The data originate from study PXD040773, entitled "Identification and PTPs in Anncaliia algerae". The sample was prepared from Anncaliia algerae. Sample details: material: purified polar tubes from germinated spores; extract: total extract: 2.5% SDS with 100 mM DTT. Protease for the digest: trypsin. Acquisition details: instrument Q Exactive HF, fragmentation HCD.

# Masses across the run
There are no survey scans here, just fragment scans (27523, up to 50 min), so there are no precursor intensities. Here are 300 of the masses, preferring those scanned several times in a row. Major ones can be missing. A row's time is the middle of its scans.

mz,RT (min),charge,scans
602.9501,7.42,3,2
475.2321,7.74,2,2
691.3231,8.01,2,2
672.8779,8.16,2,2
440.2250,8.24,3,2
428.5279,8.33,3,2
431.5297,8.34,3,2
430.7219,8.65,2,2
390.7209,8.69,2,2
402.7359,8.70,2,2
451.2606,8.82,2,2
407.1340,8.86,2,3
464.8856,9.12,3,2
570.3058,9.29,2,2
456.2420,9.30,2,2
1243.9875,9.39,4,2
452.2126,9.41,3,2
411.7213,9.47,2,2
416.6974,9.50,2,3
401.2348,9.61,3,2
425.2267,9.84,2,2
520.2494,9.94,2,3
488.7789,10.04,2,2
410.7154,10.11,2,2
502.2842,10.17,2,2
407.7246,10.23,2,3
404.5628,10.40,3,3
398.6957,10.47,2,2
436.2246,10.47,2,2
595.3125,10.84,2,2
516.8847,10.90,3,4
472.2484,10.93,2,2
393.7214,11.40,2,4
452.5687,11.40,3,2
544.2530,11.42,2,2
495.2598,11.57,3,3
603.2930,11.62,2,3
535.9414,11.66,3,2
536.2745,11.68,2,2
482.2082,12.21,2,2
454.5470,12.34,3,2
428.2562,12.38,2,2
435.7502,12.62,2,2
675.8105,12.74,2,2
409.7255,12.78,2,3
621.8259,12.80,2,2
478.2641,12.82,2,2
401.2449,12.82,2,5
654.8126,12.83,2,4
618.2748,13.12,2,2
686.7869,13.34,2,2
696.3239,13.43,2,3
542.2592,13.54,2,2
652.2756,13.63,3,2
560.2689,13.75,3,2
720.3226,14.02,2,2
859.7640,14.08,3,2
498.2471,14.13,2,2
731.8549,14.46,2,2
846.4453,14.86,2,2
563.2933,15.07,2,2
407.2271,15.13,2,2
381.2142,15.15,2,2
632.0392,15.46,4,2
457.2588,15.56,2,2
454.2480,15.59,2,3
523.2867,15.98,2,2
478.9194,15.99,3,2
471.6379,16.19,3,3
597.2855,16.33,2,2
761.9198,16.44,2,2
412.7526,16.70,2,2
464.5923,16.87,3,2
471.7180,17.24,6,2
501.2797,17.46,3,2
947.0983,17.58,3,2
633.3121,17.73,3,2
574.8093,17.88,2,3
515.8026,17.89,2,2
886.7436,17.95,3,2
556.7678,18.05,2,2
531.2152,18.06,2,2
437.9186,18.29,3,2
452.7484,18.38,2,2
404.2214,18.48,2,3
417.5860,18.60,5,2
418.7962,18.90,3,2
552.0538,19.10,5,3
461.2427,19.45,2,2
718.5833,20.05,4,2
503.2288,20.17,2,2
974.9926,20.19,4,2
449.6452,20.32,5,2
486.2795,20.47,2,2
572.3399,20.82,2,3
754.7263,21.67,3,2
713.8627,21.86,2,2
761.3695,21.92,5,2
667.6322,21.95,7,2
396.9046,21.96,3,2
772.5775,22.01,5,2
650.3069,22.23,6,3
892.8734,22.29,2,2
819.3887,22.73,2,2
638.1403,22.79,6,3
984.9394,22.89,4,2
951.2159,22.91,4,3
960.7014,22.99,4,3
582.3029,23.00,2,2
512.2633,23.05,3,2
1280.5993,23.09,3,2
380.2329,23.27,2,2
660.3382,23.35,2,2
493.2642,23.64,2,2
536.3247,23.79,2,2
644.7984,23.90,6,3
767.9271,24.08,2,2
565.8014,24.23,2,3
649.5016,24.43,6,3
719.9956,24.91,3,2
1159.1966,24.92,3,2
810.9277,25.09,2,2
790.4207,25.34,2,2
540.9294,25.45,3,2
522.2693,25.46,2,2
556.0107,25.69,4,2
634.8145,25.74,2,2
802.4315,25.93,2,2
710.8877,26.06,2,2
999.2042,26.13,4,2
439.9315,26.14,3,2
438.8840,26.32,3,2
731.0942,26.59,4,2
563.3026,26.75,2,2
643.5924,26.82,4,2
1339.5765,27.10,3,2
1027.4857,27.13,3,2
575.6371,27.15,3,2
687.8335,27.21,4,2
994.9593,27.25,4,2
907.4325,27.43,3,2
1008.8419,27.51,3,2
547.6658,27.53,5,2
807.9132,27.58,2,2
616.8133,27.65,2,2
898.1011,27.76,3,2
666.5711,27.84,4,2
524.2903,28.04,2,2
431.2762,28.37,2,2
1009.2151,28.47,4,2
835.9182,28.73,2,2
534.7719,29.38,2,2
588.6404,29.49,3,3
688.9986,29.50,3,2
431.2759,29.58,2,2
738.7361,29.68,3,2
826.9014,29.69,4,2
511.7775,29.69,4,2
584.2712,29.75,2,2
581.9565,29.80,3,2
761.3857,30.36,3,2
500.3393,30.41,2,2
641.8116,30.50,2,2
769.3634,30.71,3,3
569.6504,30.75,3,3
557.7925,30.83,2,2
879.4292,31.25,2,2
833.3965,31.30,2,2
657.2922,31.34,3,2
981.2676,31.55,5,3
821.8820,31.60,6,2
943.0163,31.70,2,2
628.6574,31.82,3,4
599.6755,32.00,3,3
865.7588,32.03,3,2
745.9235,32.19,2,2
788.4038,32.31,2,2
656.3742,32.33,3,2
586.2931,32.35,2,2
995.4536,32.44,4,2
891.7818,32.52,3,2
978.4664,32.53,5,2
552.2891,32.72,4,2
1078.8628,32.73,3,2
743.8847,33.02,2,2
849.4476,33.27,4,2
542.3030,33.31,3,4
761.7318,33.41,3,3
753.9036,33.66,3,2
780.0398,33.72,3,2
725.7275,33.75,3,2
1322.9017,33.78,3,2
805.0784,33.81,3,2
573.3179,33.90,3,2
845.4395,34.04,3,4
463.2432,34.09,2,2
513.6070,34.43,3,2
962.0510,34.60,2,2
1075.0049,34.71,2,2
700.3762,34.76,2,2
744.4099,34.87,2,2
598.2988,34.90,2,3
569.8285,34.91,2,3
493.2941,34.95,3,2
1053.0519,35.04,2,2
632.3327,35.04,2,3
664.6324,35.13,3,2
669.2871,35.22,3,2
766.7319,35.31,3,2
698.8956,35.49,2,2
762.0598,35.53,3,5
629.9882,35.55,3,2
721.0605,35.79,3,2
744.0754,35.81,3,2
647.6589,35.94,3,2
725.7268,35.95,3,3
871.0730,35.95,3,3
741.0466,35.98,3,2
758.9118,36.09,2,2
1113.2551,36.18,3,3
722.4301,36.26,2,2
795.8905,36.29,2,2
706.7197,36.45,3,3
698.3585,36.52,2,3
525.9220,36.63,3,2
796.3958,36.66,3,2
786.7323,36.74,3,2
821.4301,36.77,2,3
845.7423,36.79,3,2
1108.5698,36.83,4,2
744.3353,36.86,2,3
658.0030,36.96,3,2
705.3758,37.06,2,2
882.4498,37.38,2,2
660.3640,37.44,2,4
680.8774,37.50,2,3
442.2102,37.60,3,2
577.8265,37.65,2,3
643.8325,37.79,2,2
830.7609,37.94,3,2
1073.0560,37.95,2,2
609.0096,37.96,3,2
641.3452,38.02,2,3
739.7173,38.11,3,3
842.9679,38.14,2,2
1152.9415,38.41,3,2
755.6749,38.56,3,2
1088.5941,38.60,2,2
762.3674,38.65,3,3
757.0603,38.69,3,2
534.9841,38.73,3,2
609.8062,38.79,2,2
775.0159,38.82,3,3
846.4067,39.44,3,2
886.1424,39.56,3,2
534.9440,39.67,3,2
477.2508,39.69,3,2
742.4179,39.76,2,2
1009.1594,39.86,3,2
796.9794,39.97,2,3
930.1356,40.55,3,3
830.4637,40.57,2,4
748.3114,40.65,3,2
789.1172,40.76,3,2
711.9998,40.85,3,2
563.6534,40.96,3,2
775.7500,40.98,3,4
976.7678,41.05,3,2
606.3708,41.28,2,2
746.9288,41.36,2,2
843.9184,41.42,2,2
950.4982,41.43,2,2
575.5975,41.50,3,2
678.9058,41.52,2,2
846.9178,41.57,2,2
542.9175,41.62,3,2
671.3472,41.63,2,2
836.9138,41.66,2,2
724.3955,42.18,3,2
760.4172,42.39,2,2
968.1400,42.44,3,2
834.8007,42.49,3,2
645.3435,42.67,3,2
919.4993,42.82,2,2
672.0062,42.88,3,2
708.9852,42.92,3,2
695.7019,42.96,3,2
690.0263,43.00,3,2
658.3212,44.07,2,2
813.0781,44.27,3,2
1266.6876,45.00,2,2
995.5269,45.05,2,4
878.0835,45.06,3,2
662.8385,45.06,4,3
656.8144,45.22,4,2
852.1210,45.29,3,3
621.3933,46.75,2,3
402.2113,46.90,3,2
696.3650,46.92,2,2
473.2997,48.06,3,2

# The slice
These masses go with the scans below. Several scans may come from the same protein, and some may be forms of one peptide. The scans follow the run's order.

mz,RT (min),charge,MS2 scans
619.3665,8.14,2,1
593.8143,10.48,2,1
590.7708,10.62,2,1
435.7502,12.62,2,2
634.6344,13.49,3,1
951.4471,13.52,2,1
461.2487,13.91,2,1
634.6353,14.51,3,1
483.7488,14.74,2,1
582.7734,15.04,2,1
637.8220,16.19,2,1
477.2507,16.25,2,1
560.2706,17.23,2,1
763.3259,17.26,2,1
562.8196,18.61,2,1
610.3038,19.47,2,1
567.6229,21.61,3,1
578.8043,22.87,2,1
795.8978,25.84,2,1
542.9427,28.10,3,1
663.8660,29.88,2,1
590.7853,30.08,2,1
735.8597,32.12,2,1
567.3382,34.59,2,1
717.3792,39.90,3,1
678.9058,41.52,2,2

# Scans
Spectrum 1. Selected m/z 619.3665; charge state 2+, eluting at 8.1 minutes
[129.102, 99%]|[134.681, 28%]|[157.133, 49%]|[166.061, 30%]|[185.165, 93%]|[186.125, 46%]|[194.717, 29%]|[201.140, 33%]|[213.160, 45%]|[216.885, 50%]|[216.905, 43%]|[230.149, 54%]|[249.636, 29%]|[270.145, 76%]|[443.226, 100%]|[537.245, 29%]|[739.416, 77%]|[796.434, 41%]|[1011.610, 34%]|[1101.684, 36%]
Candidate peptides:
1) KTVLEILHER: 50%
Fragment matches: [(230.149, "b2+"), (796.434, "y6+")]

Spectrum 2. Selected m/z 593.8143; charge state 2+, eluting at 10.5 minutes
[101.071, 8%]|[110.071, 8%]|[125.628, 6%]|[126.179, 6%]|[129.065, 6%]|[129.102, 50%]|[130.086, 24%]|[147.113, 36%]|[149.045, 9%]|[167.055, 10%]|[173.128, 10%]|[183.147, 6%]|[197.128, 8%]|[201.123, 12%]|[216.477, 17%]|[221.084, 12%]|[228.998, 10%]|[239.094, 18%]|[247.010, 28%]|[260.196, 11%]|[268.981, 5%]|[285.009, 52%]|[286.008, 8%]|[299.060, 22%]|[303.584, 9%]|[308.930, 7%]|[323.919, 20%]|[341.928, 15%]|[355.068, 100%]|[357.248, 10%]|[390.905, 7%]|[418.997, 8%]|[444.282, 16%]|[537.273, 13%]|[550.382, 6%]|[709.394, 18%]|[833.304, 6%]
Candidate peptides:
1) LSNYHQSPIK: 98%
Fragment matches: [(101.071, "immonium Q"), (110.071, "immonium H"), (129.102, "y1-H2O+"), (130.086, "y1-NH3+"), (147.113, "y1+"), (173.128, "a2+"), (201.123, "b2+"), (260.196, "y2+"), (357.248, "y3+"), (444.282, "y4+"), (537.273, "y9++"), (709.394, "y6+")]

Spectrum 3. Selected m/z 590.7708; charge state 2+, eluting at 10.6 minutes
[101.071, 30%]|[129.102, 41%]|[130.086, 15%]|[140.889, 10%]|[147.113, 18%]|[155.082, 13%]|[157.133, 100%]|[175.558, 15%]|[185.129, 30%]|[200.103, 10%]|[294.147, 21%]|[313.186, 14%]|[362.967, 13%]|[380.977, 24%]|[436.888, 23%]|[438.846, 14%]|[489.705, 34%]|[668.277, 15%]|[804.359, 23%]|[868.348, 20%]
Candidate peptides:
1) AIQAEDC[Carbamidomethyl]VM[Oxidation]K: 99%
Fragment matches: [(101.071, "immonium Q"), (129.102, "y1-H2O+"), (130.086, "y1-NH3+"), (147.113, "y1+"), (157.133, "a2+"), (185.129, "b2+"), (200.103, "int QA"), (294.147, "y2+"), (313.186, "b3+"), (489.705, "y8-H2O++"), (668.277, "y5+"), (804.359, "y7-CH4SO+"), (868.348, "y7+")]

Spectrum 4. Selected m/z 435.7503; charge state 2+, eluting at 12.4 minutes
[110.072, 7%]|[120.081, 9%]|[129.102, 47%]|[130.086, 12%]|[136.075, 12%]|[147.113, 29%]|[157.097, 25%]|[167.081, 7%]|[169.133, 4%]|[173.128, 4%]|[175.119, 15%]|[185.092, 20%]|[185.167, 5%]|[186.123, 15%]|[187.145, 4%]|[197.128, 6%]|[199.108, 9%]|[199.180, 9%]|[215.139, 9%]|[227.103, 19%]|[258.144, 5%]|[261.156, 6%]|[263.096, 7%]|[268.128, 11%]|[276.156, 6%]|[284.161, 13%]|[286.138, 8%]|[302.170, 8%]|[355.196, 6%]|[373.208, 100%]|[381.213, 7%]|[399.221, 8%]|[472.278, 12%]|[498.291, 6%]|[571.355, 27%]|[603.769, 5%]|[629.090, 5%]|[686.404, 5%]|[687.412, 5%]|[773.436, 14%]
Candidate peptides:
1) PSTLVPEK: 99%
Fragment matches: [(129.102, "y1-H2O+"), (130.086, "y1-NH3+"), (147.113, "y1+"), (157.097, "a2+"), (167.081, "b2-H2O+"), (169.133, "int VP-CO"), (185.092, "b2+"), (187.145, "int TL-CO"), (197.128, "int VP"), (199.108, "int PE-CO"), (215.139, "int TL"), (227.103, "int PE"), (258.144, "a3+"), (268.128, "b3-H2O+"), (276.156, "y2+"), (284.161, "int STL-H2O"), (286.138, "b3+"), (302.170, "int STL"), (355.196, "y3-H2O+"), (373.208, "y3+"), (381.213, "b4-H2O+"), (399.221, "b4+"), (472.278, "y4+"), (498.291, "b5+"), (686.404, "y6+"), (773.436, "y7+")]

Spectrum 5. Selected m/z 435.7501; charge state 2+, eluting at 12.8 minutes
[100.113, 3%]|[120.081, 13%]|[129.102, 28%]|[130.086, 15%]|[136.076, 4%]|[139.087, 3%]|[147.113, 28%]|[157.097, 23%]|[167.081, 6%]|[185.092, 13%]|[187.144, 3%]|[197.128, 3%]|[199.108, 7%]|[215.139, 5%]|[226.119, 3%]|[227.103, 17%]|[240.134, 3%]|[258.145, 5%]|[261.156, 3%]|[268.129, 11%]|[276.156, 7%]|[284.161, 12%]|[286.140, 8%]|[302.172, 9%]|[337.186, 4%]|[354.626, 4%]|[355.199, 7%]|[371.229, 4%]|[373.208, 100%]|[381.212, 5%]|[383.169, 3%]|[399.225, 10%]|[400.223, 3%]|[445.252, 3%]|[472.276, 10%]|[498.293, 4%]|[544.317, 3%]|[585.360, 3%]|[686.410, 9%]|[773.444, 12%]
Same precursor as scan 4 and at about the same time. Recurring here: scan 4's b4+, b5+, y1+, y2+, y3+, y4+, y6+ and y7+.
Candidate peptides:
1) PSTLVPEK: 99%
Fragment matches: [(129.102, "y1-H2O+"), (130.086, "y1-NH3+"), (147.113, "y1+"), (157.097, "a2+"), (167.081, "b2-H2O+"), (185.092, "b2+"), (187.144, "int TL-CO"), (197.128, "int VP"), (199.108, "int PE-CO"), (215.139, "int TL"), (227.103, "int PE"), (258.145, "a3+"), (268.129, "b3-H2O+"), (276.156, "y2+"), (284.161, "int STL-H2O"), (286.140, "b3+"), (302.172, "int STL"), (355.199, "y3-H2O+"), (371.229, "a4+"), (373.208, "y3+"), (381.212, "b4-H2O+"), (399.225, "b4+"), (472.276, "y4+"), (498.293, "b5+"), (585.360, "y5+"), (686.410, "y6+"), (773.444, "y7+")]

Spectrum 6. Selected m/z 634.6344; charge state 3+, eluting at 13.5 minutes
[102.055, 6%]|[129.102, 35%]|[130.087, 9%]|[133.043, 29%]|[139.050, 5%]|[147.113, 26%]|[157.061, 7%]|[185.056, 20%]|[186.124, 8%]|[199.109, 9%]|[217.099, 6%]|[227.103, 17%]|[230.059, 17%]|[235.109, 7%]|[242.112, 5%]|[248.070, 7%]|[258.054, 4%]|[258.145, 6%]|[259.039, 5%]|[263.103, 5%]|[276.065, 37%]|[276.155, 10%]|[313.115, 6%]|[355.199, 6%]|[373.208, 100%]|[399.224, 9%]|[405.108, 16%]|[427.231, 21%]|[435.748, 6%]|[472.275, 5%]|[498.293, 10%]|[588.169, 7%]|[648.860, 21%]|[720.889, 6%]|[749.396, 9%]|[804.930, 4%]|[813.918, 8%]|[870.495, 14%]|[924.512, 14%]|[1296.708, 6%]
Compared with scan 4, the neutral mass is about 1031.40 Da heavier. Shared peaks include scan 4's y1+, y2+, y3+ and y4+.
Candidate peptides:
1) C[Carbamidomethyl]DEGGSPGSGKPSTLVPEK: 99%
Fragment matches: [(102.055, "immonium E"), (129.102, "y1-H2O+"), (130.087, "y1-NH3+"), (133.043, "a1+"), (147.113, "y1+"), (186.124, "int GK"), (199.109, "int PE-CO"), (227.103, "int PE"), (242.112, "int GSP"), (248.070, "a2+"), (258.054, "b2-H2O+"), (258.145, "y2-H2O+"), (276.065, "b2+"), (276.155, "y2+"), (355.199, "y3-H2O+"), (373.208, "y3+"), (399.224, "int PSTL"), (405.108, "b3+"), (427.231, "y8-NH3++"), (435.748, "y8++"), (472.275, "y4+"), (498.293, "int PSTLV"), (588.169, "b6-H2O+"), (648.860, "y13++"), (720.889, "y15++"), (749.396, "y16++"), (813.918, "y17++"), (870.495, "y8+"), (1296.708, "y13+")]

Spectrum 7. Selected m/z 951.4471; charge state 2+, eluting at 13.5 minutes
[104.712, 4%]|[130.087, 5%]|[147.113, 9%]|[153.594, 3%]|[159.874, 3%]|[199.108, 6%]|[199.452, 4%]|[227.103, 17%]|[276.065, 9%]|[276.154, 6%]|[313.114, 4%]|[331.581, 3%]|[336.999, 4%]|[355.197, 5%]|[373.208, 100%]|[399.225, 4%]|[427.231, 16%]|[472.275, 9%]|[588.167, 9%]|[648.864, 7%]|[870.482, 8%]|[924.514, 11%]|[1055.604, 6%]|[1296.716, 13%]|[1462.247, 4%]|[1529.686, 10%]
The same neutral mass as scan 6, in a different charge state and at about the same time. The peaks in common include scan 6's b2+, y1+, y2+, y3+, y4+, y8+, y13+ and y13++.
Candidate peptides:
1) C[Carbamidomethyl]DEGGSPGSGKPSTLVPEK: 90%
Fragment matches: [(130.087, "y1-NH3+"), (147.113, "y1+"), (199.108, "int PE-CO"), (227.103, "int PE"), (276.065, "b2+"), (276.154, "y2+"), (355.197, "y3-H2O+"), (373.208, "y3+"), (399.225, "int PSTL"), (427.231, "int PGSGK"), (472.275, "y4+"), (588.167, "b6-H2O+"), (648.864, "y13++"), (870.482, "y8+"), (1055.604, "y10+"), (1296.716, "y13+"), (1529.686, "b16+")]

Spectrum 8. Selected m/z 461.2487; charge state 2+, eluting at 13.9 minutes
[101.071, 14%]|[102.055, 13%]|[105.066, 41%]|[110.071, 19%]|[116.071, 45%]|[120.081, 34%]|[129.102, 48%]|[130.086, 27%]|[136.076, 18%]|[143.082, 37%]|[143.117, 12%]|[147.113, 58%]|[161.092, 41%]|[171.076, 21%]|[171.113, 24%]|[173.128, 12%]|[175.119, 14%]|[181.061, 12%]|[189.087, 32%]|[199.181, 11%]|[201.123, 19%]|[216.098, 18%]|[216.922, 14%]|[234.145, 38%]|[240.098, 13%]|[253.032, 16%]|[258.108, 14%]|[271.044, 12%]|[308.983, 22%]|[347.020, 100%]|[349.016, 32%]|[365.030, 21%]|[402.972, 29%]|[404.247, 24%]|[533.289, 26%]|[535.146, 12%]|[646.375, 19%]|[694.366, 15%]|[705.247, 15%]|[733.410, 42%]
Candidate peptides:
1) STSLEGLSK: 99%
Fragment matches: [(102.055, "immonium E"), (129.102, "y1-H2O+"), (130.086, "y1-NH3+"), (147.113, "y1+"), (161.092, "a2+"), (171.076, "b2-H2O+"), (189.087, "b2+"), (234.145, "y2+"), (258.108, "b3-H2O+"), (404.247, "y4+"), (533.289, "y5+"), (646.375, "y6+"), (733.410, "y7+")]

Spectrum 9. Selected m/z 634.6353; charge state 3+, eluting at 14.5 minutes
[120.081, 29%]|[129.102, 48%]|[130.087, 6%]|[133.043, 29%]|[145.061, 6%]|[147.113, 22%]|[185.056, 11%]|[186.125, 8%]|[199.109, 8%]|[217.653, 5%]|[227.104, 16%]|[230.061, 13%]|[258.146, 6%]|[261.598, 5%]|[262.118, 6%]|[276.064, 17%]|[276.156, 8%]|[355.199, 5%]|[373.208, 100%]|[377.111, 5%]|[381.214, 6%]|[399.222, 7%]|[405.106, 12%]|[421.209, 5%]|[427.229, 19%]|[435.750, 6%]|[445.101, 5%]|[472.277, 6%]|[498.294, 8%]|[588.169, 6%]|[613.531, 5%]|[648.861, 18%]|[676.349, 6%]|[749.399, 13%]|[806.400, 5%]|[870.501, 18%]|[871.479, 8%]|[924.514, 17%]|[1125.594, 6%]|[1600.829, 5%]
Same precursor as scan 6. Shared peaks include scan 6's y1+, y2+, y3+, y4+, y8+, y8++, y13++ and y16++.
Candidate peptides:
1) C[Carbamidomethyl]DEGGSPGSGKPSTLVPEK: 90%
Fragment matches: [(129.102, "y1-H2O+"), (130.087, "y1-NH3+"), (133.043, "a1+"), (145.061, "int GS"), (147.113, "y1+"), (186.125, "int GK"), (199.109, "int PE-CO"), (227.104, "int PE"), (258.146, "y2-H2O+"), (276.064, "b2+"), (276.156, "y2+"), (355.199, "y3-H2O+"), (373.208, "y3+"), (377.111, "a3+"), (399.222, "int PSTL"), (405.106, "b3+"), (427.229, "int PGSGK"), (435.750, "y8++"), (472.277, "y4+"), (498.294, "int PSTLV"), (588.169, "b6-H2O+"), (648.861, "y13++"), (749.399, "y16++"), (870.501, "y8+")]

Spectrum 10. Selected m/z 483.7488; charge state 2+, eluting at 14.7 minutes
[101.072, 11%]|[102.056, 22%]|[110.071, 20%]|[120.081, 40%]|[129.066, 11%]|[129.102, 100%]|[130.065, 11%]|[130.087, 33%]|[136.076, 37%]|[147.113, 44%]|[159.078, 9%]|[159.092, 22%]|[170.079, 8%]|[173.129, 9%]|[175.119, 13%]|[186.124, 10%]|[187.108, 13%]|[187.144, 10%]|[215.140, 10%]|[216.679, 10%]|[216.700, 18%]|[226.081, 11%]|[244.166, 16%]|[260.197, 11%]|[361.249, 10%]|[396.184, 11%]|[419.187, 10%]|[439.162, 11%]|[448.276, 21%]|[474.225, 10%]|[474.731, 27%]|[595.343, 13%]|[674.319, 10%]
Candidate peptides:
1) QNEFSTLK: 95%
Fragment matches: [(101.072, "a1+"), (102.056, "immonium E"), (120.081, "immonium F"), (129.102, "y1-H2O+"), (130.087, "y1-NH3+"), (147.113, "y1+"), (226.081, "b2-NH3+"), (260.197, "y2+"), (361.249, "y3+"), (448.276, "y4+"), (595.343, "y5+")]

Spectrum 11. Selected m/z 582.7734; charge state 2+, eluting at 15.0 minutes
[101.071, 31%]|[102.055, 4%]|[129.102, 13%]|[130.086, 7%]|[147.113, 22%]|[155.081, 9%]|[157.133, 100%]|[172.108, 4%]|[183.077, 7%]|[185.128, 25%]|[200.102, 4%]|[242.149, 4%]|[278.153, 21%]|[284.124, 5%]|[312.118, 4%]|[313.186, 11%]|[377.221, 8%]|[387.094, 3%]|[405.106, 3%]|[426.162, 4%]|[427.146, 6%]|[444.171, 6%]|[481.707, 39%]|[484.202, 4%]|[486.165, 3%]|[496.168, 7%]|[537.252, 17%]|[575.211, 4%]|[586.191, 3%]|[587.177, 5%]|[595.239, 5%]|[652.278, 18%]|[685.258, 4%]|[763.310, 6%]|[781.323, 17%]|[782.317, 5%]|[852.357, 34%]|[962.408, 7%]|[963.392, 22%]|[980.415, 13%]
Relative to scan 3, this peptide measures about 15.99 Da lighter. Shared peaks include scan 3's b2+, b3+ and y1+. Moved by the same mass: that scan's y2+ to 278.153, y5+ to 652.278, y7+ to 852.357.
Candidate peptides:
1) AIQAEDC[Carbamidomethyl]VMK: 99%
Fragment matches: [(101.071, "immonium Q"), (102.055, "immonium E"), (129.102, "y1-H2O+"), (130.086, "y1-NH3+"), (147.113, "y1+"), (157.133, "a2+"), (172.108, "int QA-CO"), (185.128, "b2+"), (200.102, "int QA"), (242.149, "int IQ"), (278.153, "y2+"), (313.186, "b3+"), (377.221, "y3+"), (387.094, "int EDC[Carbamidomethyl]-H2O"), (405.106, "int EDC[Carbamidomethyl]"), (444.171, "int QAED"), (481.707, "y8-H2O++"), (537.252, "y4+"), (652.278, "y5+"), (763.310, "y6-H2O+"), (781.323, "y6+"), (852.357, "y7+"), (962.408, "y8-H2O+"), (963.392, "y8-NH3+"), (980.415, "y8+")]

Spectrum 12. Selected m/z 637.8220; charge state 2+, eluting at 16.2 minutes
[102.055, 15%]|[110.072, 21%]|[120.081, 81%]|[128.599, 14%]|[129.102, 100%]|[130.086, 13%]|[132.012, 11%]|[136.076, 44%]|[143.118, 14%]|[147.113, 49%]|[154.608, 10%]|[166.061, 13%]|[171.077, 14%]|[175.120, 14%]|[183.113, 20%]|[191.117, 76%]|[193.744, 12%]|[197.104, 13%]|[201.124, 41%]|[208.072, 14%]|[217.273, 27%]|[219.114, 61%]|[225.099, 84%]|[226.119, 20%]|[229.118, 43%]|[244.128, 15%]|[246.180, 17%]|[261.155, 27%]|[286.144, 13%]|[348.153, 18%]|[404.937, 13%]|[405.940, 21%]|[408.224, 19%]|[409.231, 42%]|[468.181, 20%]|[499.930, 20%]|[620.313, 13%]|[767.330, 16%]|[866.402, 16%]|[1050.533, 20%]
Candidate peptides:
1) SHDQIADVYVK: 90%
Fragment matches: [(110.072, "immonium H"), (129.102, "y1-H2O+"), (130.086, "y1-NH3+"), (136.076, "immonium Y"), (147.113, "y1+"), (197.104, "a2+"), (225.099, "b2+"), (246.180, "y2+"), (468.181, "b4+"), (767.330, "b7+"), (866.402, "b8+"), (1050.533, "y9+")]

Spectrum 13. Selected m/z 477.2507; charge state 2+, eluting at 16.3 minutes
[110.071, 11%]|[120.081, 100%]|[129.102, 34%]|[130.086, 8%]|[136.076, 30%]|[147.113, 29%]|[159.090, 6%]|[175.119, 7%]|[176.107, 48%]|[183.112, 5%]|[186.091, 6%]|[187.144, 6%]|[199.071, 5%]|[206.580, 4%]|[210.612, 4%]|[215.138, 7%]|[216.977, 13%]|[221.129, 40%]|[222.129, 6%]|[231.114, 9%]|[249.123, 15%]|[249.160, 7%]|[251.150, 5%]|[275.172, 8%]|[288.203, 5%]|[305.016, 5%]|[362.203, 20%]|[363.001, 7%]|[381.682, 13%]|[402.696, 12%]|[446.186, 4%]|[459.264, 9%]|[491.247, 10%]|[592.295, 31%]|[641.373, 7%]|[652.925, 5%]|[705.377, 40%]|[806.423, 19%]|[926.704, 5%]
Candidate peptides:
1) FTLTESGAK: 99%
Fragment matches: [(120.081, "immonium F"), (129.102, "y1-H2O+"), (130.086, "y1-NH3+"), (147.113, "y1+"), (187.144, "int TL-CO"), (215.138, "int TL"), (221.129, "a2+"), (231.114, "b2-H2O+"), (249.123, "b2+"), (275.172, "y3+"), (362.203, "b3+"), (491.247, "y5+"), (592.295, "b5+"), (705.377, "y7+"), (806.423, "y8+")]

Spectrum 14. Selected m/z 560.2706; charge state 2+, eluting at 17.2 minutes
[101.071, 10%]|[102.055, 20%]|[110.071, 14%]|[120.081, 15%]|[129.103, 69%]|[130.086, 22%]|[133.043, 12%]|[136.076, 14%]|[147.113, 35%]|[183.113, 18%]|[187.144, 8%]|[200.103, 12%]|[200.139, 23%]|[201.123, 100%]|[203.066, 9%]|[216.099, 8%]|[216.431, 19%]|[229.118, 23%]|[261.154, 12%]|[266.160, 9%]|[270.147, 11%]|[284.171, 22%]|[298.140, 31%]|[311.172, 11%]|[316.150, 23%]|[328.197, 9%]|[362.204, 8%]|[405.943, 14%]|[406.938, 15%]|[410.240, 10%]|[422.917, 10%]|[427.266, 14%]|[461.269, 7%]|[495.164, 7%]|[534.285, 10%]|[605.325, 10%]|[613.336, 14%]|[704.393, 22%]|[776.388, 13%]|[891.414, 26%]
Candidate peptides:
1) DLDYSEIHK: 99%
Fragment matches: [(102.055, "immonium E"), (110.071, "immonium H"), (129.103, "y1-H2O+"), (130.086, "y1-NH3+"), (136.076, "immonium Y"), (147.113, "y1+"), (201.123, "a2+"), (229.118, "b2+"), (266.160, "y2-H2O+"), (284.171, "y2+"), (316.150, "a3+"), (613.336, "y5+"), (776.388, "y6+"), (891.414, "y7+")]

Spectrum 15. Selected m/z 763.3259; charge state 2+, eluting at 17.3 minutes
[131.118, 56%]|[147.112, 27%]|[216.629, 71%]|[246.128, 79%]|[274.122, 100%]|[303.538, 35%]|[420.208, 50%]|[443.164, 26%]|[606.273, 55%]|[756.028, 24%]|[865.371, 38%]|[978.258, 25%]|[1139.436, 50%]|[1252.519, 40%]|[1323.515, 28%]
Candidate peptides:
1) LC[Carbamidomethyl]INC[Carbamidomethyl]C[Carbamidomethyl]VGESGEK: 99%
Fragment matches: [(147.112, "y1+"), (246.128, "a2+"), (274.122, "b2+"), (420.208, "y4+"), (606.273, "y6+"), (865.371, "y8+"), (1139.436, "y10+"), (1252.519, "y11+")]

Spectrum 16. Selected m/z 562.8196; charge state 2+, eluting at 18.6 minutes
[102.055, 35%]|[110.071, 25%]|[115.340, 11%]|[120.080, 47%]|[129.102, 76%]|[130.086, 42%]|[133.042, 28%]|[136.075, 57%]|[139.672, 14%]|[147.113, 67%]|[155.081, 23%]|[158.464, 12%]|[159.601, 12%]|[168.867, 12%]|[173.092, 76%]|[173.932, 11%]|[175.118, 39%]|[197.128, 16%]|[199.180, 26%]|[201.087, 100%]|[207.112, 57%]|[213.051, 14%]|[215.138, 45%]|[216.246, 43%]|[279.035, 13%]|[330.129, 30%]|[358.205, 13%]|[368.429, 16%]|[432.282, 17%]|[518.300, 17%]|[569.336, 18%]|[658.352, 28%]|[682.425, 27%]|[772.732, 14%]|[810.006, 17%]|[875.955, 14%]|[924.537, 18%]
Candidate peptides:
1) AEELLHTALK: 99%
Fragment matches: [(102.055, "immonium E"), (110.071, "immonium H"), (129.102, "y1-H2O+"), (130.086, "y1-NH3+"), (147.113, "y1+"), (173.092, "a2+"), (201.087, "b2+"), (330.129, "b3+"), (432.282, "y4+"), (518.300, "y9-H2O++"), (569.336, "y5+"), (682.425, "y6+"), (924.537, "y8+")]

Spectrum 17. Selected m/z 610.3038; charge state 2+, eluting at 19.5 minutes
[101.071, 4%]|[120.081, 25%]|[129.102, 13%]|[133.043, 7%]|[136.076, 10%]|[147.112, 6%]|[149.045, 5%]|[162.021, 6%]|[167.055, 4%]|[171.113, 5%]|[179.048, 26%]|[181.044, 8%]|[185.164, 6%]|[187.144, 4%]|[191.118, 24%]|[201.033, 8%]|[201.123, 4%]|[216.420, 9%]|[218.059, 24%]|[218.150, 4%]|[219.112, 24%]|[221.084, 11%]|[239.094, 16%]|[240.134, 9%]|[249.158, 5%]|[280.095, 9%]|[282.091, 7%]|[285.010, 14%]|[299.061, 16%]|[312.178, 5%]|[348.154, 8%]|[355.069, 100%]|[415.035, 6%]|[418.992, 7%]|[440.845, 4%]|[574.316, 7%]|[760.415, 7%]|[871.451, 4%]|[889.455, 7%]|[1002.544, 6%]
Candidate peptides:
1) GC[Carbamidomethyl]LESVNLEAK: 90%
Fragment matches: [(129.102, "y1-H2O+"), (133.043, "immonium C(cam)"), (147.112, "y1+"), (201.123, "y2-NH3+"), (218.059, "b2+"), (218.150, "y2+"), (574.316, "y5+"), (760.415, "y7+"), (871.451, "y8-H2O+"), (889.455, "y8+"), (1002.544, "y9+")]

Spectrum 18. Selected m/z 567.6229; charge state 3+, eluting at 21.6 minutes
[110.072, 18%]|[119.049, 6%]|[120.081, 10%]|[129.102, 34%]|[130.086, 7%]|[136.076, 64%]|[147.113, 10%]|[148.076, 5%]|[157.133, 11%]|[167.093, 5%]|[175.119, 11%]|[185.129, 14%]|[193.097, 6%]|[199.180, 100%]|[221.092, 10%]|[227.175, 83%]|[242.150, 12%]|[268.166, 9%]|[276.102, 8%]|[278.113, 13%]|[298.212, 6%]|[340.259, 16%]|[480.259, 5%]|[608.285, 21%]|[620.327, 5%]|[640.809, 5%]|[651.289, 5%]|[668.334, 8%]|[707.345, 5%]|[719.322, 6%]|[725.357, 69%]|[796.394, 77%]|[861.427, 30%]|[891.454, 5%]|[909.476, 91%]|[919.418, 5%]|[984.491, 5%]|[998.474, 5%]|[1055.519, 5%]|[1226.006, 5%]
Candidate peptides:
1) YGGAIALGHPLGC[Carbamidomethyl]TGTR: 99%
Fragment matches: [(110.072, "immonium H"), (136.076, "immonium Y"), (175.119, "y1+"), (193.097, "a2+"), (221.092, "b2+"), (242.150, "int GAI"), (268.166, "int PLG"), (278.113, "b3+"), (298.212, "int IAL"), (620.327, "y12++"), (651.289, "y6+"), (861.427, "y8+"), (998.474, "y9+"), (1055.519, "y10+")]

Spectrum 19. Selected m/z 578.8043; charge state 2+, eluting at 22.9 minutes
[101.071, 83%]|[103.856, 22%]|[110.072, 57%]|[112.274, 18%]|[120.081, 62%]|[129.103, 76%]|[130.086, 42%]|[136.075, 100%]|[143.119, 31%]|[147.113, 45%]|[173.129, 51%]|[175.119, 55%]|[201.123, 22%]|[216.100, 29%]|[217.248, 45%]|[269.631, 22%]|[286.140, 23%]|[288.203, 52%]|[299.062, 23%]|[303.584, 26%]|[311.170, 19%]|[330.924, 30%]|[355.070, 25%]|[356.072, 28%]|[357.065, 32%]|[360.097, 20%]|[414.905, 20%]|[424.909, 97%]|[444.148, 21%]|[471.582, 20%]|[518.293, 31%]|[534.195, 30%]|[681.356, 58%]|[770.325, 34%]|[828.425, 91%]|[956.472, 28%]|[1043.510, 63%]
Candidate peptides:
1) ISQFYTEIR: 99%
Fragment matches: [(101.071, "immonium Q"), (120.081, "immonium F"), (136.075, "immonium Y"), (173.129, "a2+"), (175.119, "y1+"), (201.123, "b2+"), (216.100, "int SQ"), (288.203, "y2+"), (311.170, "b3-H2O+"), (518.293, "y4+"), (681.356, "y5+"), (828.425, "y6+"), (1043.510, "y8+")]

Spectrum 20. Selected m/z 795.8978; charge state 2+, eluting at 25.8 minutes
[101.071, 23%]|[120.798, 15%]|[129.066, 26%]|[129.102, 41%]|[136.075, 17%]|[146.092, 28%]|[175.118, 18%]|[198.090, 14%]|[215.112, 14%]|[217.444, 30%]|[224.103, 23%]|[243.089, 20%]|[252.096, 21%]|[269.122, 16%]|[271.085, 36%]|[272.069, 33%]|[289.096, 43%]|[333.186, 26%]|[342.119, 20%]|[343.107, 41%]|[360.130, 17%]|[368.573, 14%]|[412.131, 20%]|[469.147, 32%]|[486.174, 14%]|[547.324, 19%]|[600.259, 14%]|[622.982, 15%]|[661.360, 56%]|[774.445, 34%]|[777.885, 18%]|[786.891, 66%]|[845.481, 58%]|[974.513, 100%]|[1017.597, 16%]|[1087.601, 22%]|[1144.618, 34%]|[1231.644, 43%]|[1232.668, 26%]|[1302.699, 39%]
Candidate peptides:
1) QC[Carbamidomethyl]ASGLEAINTIASR: 99%
Fragment matches: [(101.071, "a1+"), (175.118, "y1+"), (271.085, "b2-H2O+"), (272.069, "b2-NH3+"), (289.096, "b2+"), (333.186, "y3+"), (342.119, "b3-H2O+"), (343.107, "b3-NH3+"), (360.130, "b3+"), (486.174, "b5-H2O+"), (547.324, "y5+"), (661.360, "y6+"), (774.445, "y7+"), (786.891, "precursor-H2O++"), (845.481, "y8+"), (974.513, "y9+"), (1087.601, "y10+"), (1144.618, "y11+"), (1231.644, "y12+"), (1302.699, "y13+")]

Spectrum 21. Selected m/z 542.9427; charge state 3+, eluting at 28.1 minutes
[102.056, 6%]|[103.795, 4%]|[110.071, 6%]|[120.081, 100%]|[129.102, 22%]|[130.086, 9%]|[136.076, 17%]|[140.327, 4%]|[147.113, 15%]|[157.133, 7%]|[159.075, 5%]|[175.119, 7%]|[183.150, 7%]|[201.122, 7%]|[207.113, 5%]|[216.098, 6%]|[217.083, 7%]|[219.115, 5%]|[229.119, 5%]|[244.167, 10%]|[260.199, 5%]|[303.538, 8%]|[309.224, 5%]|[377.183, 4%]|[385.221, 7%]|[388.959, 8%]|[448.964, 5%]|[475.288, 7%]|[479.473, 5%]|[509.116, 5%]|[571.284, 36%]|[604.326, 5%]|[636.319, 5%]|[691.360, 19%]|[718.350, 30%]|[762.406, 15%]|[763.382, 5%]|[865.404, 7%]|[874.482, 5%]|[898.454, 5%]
Candidate peptides:
1) RIDADFFASESQIK: 99%
Fragment matches: [(102.056, "immonium E"), (120.081, "immonium F"), (129.102, "y1-H2O+"), (130.086, "y1-NH3+"), (147.113, "y1+"), (159.075, "int AS"), (201.122, "int ID-CO"), (216.098, "int SQ"), (217.083, "int SE"), (219.115, "int FA"), (229.119, "int ID"), (260.199, "y2+"), (385.221, "b3+"), (475.288, "y4+"), (571.284, "b5+"), (604.326, "y5+"), (691.360, "y6+"), (718.350, "b6+"), (762.406, "y7+"), (865.404, "b7+")]

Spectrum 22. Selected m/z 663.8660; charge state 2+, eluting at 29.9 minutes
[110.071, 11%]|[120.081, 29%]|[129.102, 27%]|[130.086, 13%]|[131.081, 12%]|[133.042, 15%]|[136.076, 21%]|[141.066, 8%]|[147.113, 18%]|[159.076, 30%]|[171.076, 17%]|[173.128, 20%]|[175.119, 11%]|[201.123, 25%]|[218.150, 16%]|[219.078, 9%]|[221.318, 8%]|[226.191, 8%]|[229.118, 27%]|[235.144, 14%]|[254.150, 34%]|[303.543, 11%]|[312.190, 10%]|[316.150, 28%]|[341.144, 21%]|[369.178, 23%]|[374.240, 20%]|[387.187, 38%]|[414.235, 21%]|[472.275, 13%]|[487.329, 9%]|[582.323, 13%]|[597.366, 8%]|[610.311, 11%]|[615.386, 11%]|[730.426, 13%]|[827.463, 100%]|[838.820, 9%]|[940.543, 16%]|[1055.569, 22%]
Candidate peptides:
1) ASLDLPDQLGVAK: 99%
Fragment matches: [(129.102, "y1-H2O+"), (130.086, "y1-NH3+"), (131.081, "a2+"), (141.066, "b2-H2O+"), (147.113, "y1+"), (159.076, "b2+"), (201.123, "y2-NH3+"), (218.150, "y2+"), (229.118, "int LD"), (254.150, "b3-H2O+"), (316.150, "int SLD"), (341.144, "int PDQ"), (369.178, "b4-H2O+"), (374.240, "y4+"), (387.187, "b4+"), (414.235, "y8++"), (487.329, "y5+"), (615.386, "y6+"), (827.463, "y8+"), (940.543, "y9+"), (1055.569, "y10+")]

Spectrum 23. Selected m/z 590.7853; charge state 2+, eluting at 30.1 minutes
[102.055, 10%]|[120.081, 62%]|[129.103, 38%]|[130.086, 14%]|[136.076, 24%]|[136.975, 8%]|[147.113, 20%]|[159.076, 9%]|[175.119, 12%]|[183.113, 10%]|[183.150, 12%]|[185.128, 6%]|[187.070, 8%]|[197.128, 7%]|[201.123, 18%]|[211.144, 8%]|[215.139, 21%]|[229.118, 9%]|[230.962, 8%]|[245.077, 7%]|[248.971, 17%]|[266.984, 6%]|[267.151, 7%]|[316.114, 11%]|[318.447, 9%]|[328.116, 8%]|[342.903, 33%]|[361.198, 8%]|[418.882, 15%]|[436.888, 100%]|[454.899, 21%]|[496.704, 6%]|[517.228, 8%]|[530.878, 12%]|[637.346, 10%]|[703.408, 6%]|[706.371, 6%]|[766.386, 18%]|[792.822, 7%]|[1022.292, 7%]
Candidate peptides:
1) ADEVEYLWR: 90%
Fragment matches: [(102.055, "immonium E"), (136.076, "immonium Y"), (159.076, "a2+"), (175.119, "y1+"), (187.070, "b2+"), (316.114, "b3+"), (361.198, "y2+"), (637.346, "y4+"), (766.386, "y5+")]

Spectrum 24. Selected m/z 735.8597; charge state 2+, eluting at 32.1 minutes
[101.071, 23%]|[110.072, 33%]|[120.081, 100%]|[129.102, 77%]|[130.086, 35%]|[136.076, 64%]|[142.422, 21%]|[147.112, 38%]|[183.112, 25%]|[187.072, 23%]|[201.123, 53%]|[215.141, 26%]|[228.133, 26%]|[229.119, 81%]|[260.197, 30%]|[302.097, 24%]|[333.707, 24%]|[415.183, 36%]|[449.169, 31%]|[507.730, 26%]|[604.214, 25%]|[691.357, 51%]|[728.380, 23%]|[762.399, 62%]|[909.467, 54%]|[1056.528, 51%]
Relative to scan 21, this peptide measures about 156.10 Da lighter. Shared peaks include that scan's y1+, y2+, y6+ and y7+. Moved by the same mass: that scan's b3+ to 229.119 (b2+ here), b5+ to 415.183 (b4+ here).
Candidate peptides:
1) IDADFFASESQIK: 99%
Fragment matches: [(101.071, "immonium Q"), (120.081, "immonium F"), (129.102, "y1-H2O+"), (130.086, "y1-NH3+"), (147.112, "y1+"), (187.072, "int DA"), (201.123, "a2+"), (229.119, "b2+"), (260.197, "y2+"), (302.097, "int DAD"), (415.183, "b4+"), (449.169, "int DADF"), (691.357, "y6+"), (762.399, "y7+"), (909.467, "y8+"), (1056.528, "y9+")]

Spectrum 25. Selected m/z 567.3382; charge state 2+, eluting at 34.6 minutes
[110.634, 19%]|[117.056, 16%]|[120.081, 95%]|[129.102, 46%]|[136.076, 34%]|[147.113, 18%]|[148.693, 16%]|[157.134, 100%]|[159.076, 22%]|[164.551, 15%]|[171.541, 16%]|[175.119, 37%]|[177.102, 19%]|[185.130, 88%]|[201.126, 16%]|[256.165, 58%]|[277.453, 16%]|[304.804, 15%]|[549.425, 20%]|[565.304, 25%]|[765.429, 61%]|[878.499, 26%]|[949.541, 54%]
Candidate peptides:
1) AIALSLFSGVR: 99%
Fragment matches: [(120.081, "immonium F"), (157.134, "a2+"), (175.119, "y1+"), (185.130, "b2+"), (256.165, "b3+"), (565.304, "y5+"), (765.429, "y7+"), (878.499, "y8+"), (949.541, "y9+")]

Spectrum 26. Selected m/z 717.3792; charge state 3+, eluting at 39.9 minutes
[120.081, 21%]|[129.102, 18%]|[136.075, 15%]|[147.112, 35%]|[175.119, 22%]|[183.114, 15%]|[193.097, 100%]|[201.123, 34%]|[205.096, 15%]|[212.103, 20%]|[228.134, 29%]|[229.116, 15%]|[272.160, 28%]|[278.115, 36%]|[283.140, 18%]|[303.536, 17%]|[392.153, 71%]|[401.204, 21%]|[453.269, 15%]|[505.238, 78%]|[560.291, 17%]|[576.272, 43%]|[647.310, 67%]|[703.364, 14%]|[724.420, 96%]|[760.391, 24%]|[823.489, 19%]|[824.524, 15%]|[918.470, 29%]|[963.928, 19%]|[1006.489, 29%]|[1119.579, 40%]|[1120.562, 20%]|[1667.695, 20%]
Candidate peptides:
1) DIIQNHVGEIIGTLAAGTGDR: 90%
Fragment matches: [(175.119, "y1+"), (201.123, "a2+"), (229.116, "b2+"), (272.160, "int IGT"), (505.238, "y5+"), (560.291, "b10++"), (576.272, "y6+"), (647.310, "y7+"), (760.391, "y8+"), (918.470, "y10+"), (1006.489, "b9+"), (1119.579, "b10+")]

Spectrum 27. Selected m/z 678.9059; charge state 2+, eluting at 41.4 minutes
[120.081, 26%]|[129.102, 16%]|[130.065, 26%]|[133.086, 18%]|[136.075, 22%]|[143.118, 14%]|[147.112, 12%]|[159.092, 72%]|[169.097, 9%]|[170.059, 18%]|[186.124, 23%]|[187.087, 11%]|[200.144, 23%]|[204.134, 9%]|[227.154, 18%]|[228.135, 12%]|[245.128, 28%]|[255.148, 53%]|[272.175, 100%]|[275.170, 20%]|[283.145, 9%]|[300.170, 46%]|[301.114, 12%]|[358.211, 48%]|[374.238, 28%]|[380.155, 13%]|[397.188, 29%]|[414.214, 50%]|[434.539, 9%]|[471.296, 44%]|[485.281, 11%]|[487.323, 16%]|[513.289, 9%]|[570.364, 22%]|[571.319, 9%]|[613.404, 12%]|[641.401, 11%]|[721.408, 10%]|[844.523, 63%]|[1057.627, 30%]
Candidate peptides:
1) WLNVPFIIVAGK: 99%
Fragment matches: [(120.081, "immonium F"), (129.102, "y1-H2O+"), (147.112, "y1+"), (159.092, "immonium W"), (186.124, "y2-H2O+"), (204.134, "y2+"), (228.135, "int LN"), (245.128, "int PF"), (272.175, "a2+"), (275.170, "y3+"), (300.170, "b2+"), (358.211, "int PFI"), (374.238, "y4+"), (397.188, "b3-NH3+"), (414.214, "b3+"), (471.296, "int PFII"), (487.323, "y5+"), (513.289, "b4+"), (570.364, "int PFIIV"), (641.401, "int PFIIVA"), (844.523, "y8+"), (1057.627, "y10+")]

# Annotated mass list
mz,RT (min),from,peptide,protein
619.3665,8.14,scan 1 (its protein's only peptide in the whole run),KTVLEILHER (uncertain),"DNA-directed RNA polymerases I, II, and III subunit RPABC1 (A0A059F4L5), if the peptide is right (rests on one peptide)"
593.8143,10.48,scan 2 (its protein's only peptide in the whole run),LSNYHQSPIK,GOLD domain-containing protein (A0A059F4K4) (rests on one peptide)
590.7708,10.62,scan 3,AIQAEDC[Carbamidomethyl]VM[Oxidation]K,Uncharacterized protein (A0A059F186)
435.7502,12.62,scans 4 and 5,PSTLVPEK,Uncharacterized protein (A0A059F186)
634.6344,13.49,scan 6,C[Carbamidomethyl]DEGGSPGSGKPSTLVPEK,Uncharacterized protein (A0A059F186)
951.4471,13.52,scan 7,C[Carbamidomethyl]DEGGSPGSGKPSTLVPEK,Uncharacterized protein (A0A059F186)
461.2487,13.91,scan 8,STSLEGLSK,acetyl-CoA C-acyltransferase (A0A059EYP2)
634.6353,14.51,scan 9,C[Carbamidomethyl]DEGGSPGSGKPSTLVPEK,Uncharacterized protein (A0A059F186)
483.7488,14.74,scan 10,QNEFSTLK,DNA replication licensing factor MCM2 (A0A059EYR5)
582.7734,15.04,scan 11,AIQAEDC[Carbamidomethyl]VMK,Uncharacterized protein (A0A059F186)
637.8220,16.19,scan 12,SHDQIADVYVK,Phosphoribulokinase/uridine kinase domain-containing protein (A0A059F3R9)
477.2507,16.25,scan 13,FTLTESGAK,Glucose-6-phosphate 1-dehydrogenase (A0A059F2G8)
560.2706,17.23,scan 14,DLDYSEIHK,ADF-H domain-containing protein (A0A059F3N3)
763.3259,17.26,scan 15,LC[Carbamidomethyl]INC[Carbamidomethyl]C[Carbamidomethyl]VGESGEK,60S ribosomal protein L11 (A0A059EWL0)
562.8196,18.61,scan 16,AEELLHTALK,60S ribosomal protein L11 (A0A059EWL0)
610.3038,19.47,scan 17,GC[Carbamidomethyl]LESVNLEAK,acetyl-CoA C-acyltransferase (A0A059EYP2)
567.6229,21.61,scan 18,YGGAIALGHPLGC[Carbamidomethyl]TGTR,acetyl-CoA C-acyltransferase (A0A059EYP2)
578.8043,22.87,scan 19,ISQFYTEIR,DNA replication licensing factor MCM2 (A0A059EYR5)
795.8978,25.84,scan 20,QC[Carbamidomethyl]ASGLEAINTIASR,acetyl-CoA C-acyltransferase (A0A059EYP2)
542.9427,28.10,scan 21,RIDADFFASESQIK,acetyl-CoA C-acyltransferase (A0A059EYP2)
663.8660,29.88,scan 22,ASLDLPDQLGVAK,ADF-H domain-containing protein (A0A059F3N3)
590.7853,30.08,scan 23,ADEVEYLWR,Glucose-6-phosphate 1-dehydrogenase (A0A059F2G8)
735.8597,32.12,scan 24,IDADFFASESQIK,acetyl-CoA C-acyltransferase (A0A059EYP2)
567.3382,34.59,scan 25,AIALSLFSGVR,DNA replication licensing factor MCM2 (A0A059EYR5)
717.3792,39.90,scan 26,DIIQNHVGEIIGTLAAGTGDR,Glucose-6-phosphate 1-dehydrogenase (A0A059F2G8)
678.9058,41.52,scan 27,WLNVPFIIVAGK,Glucose-6-phosphate 1-dehydrogenase (A0A059F2G8)

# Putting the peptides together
- Scans 3, 4, 5, 6, 7, 9 and 11: 3 peptides of Uncharacterized protein (H312_01580, A0A059F186). These scans cover residues 20-48 of its 396 residues.
- Scans 8, 17, 18, 20, 21 and 24: 6 peptides of acetyl-CoA C-acyltransferase (H312_02759, A0A059EYP2). These scans cover residues 37-47, 88-102, 162-175, 207-215 and 325-341 of its 377 residues.
- Scans 10, 19 and 25: 3 peptides of DNA replication licensing factor MCM2 (H312_02742, A0A059EYR5). These scans cover residues 334-341, 380-390 and 616-624 of its 766 residues.
- Scans 13, 23, 26 and 27: 4 peptides of Glucose-6-phosphate 1-dehydrogenase (H312_01433, A0A059F2G8). These scans cover residues 200-220, 268-279, 290-298 and 392-400 of its 441 residues.
- Scans 14 and 22: 2 peptides of ADF-H domain-containing protein (H312_00994, A0A059F3N3). These scans cover residues 118-130 and 139-147 of its 155 residues.
- Scans 15 and 16: 2 peptides of 60S ribosomal protein L11 (H312_03536, A0A059EWL0). These scans cover residues 17-29 and 76-85 of its 174 residues.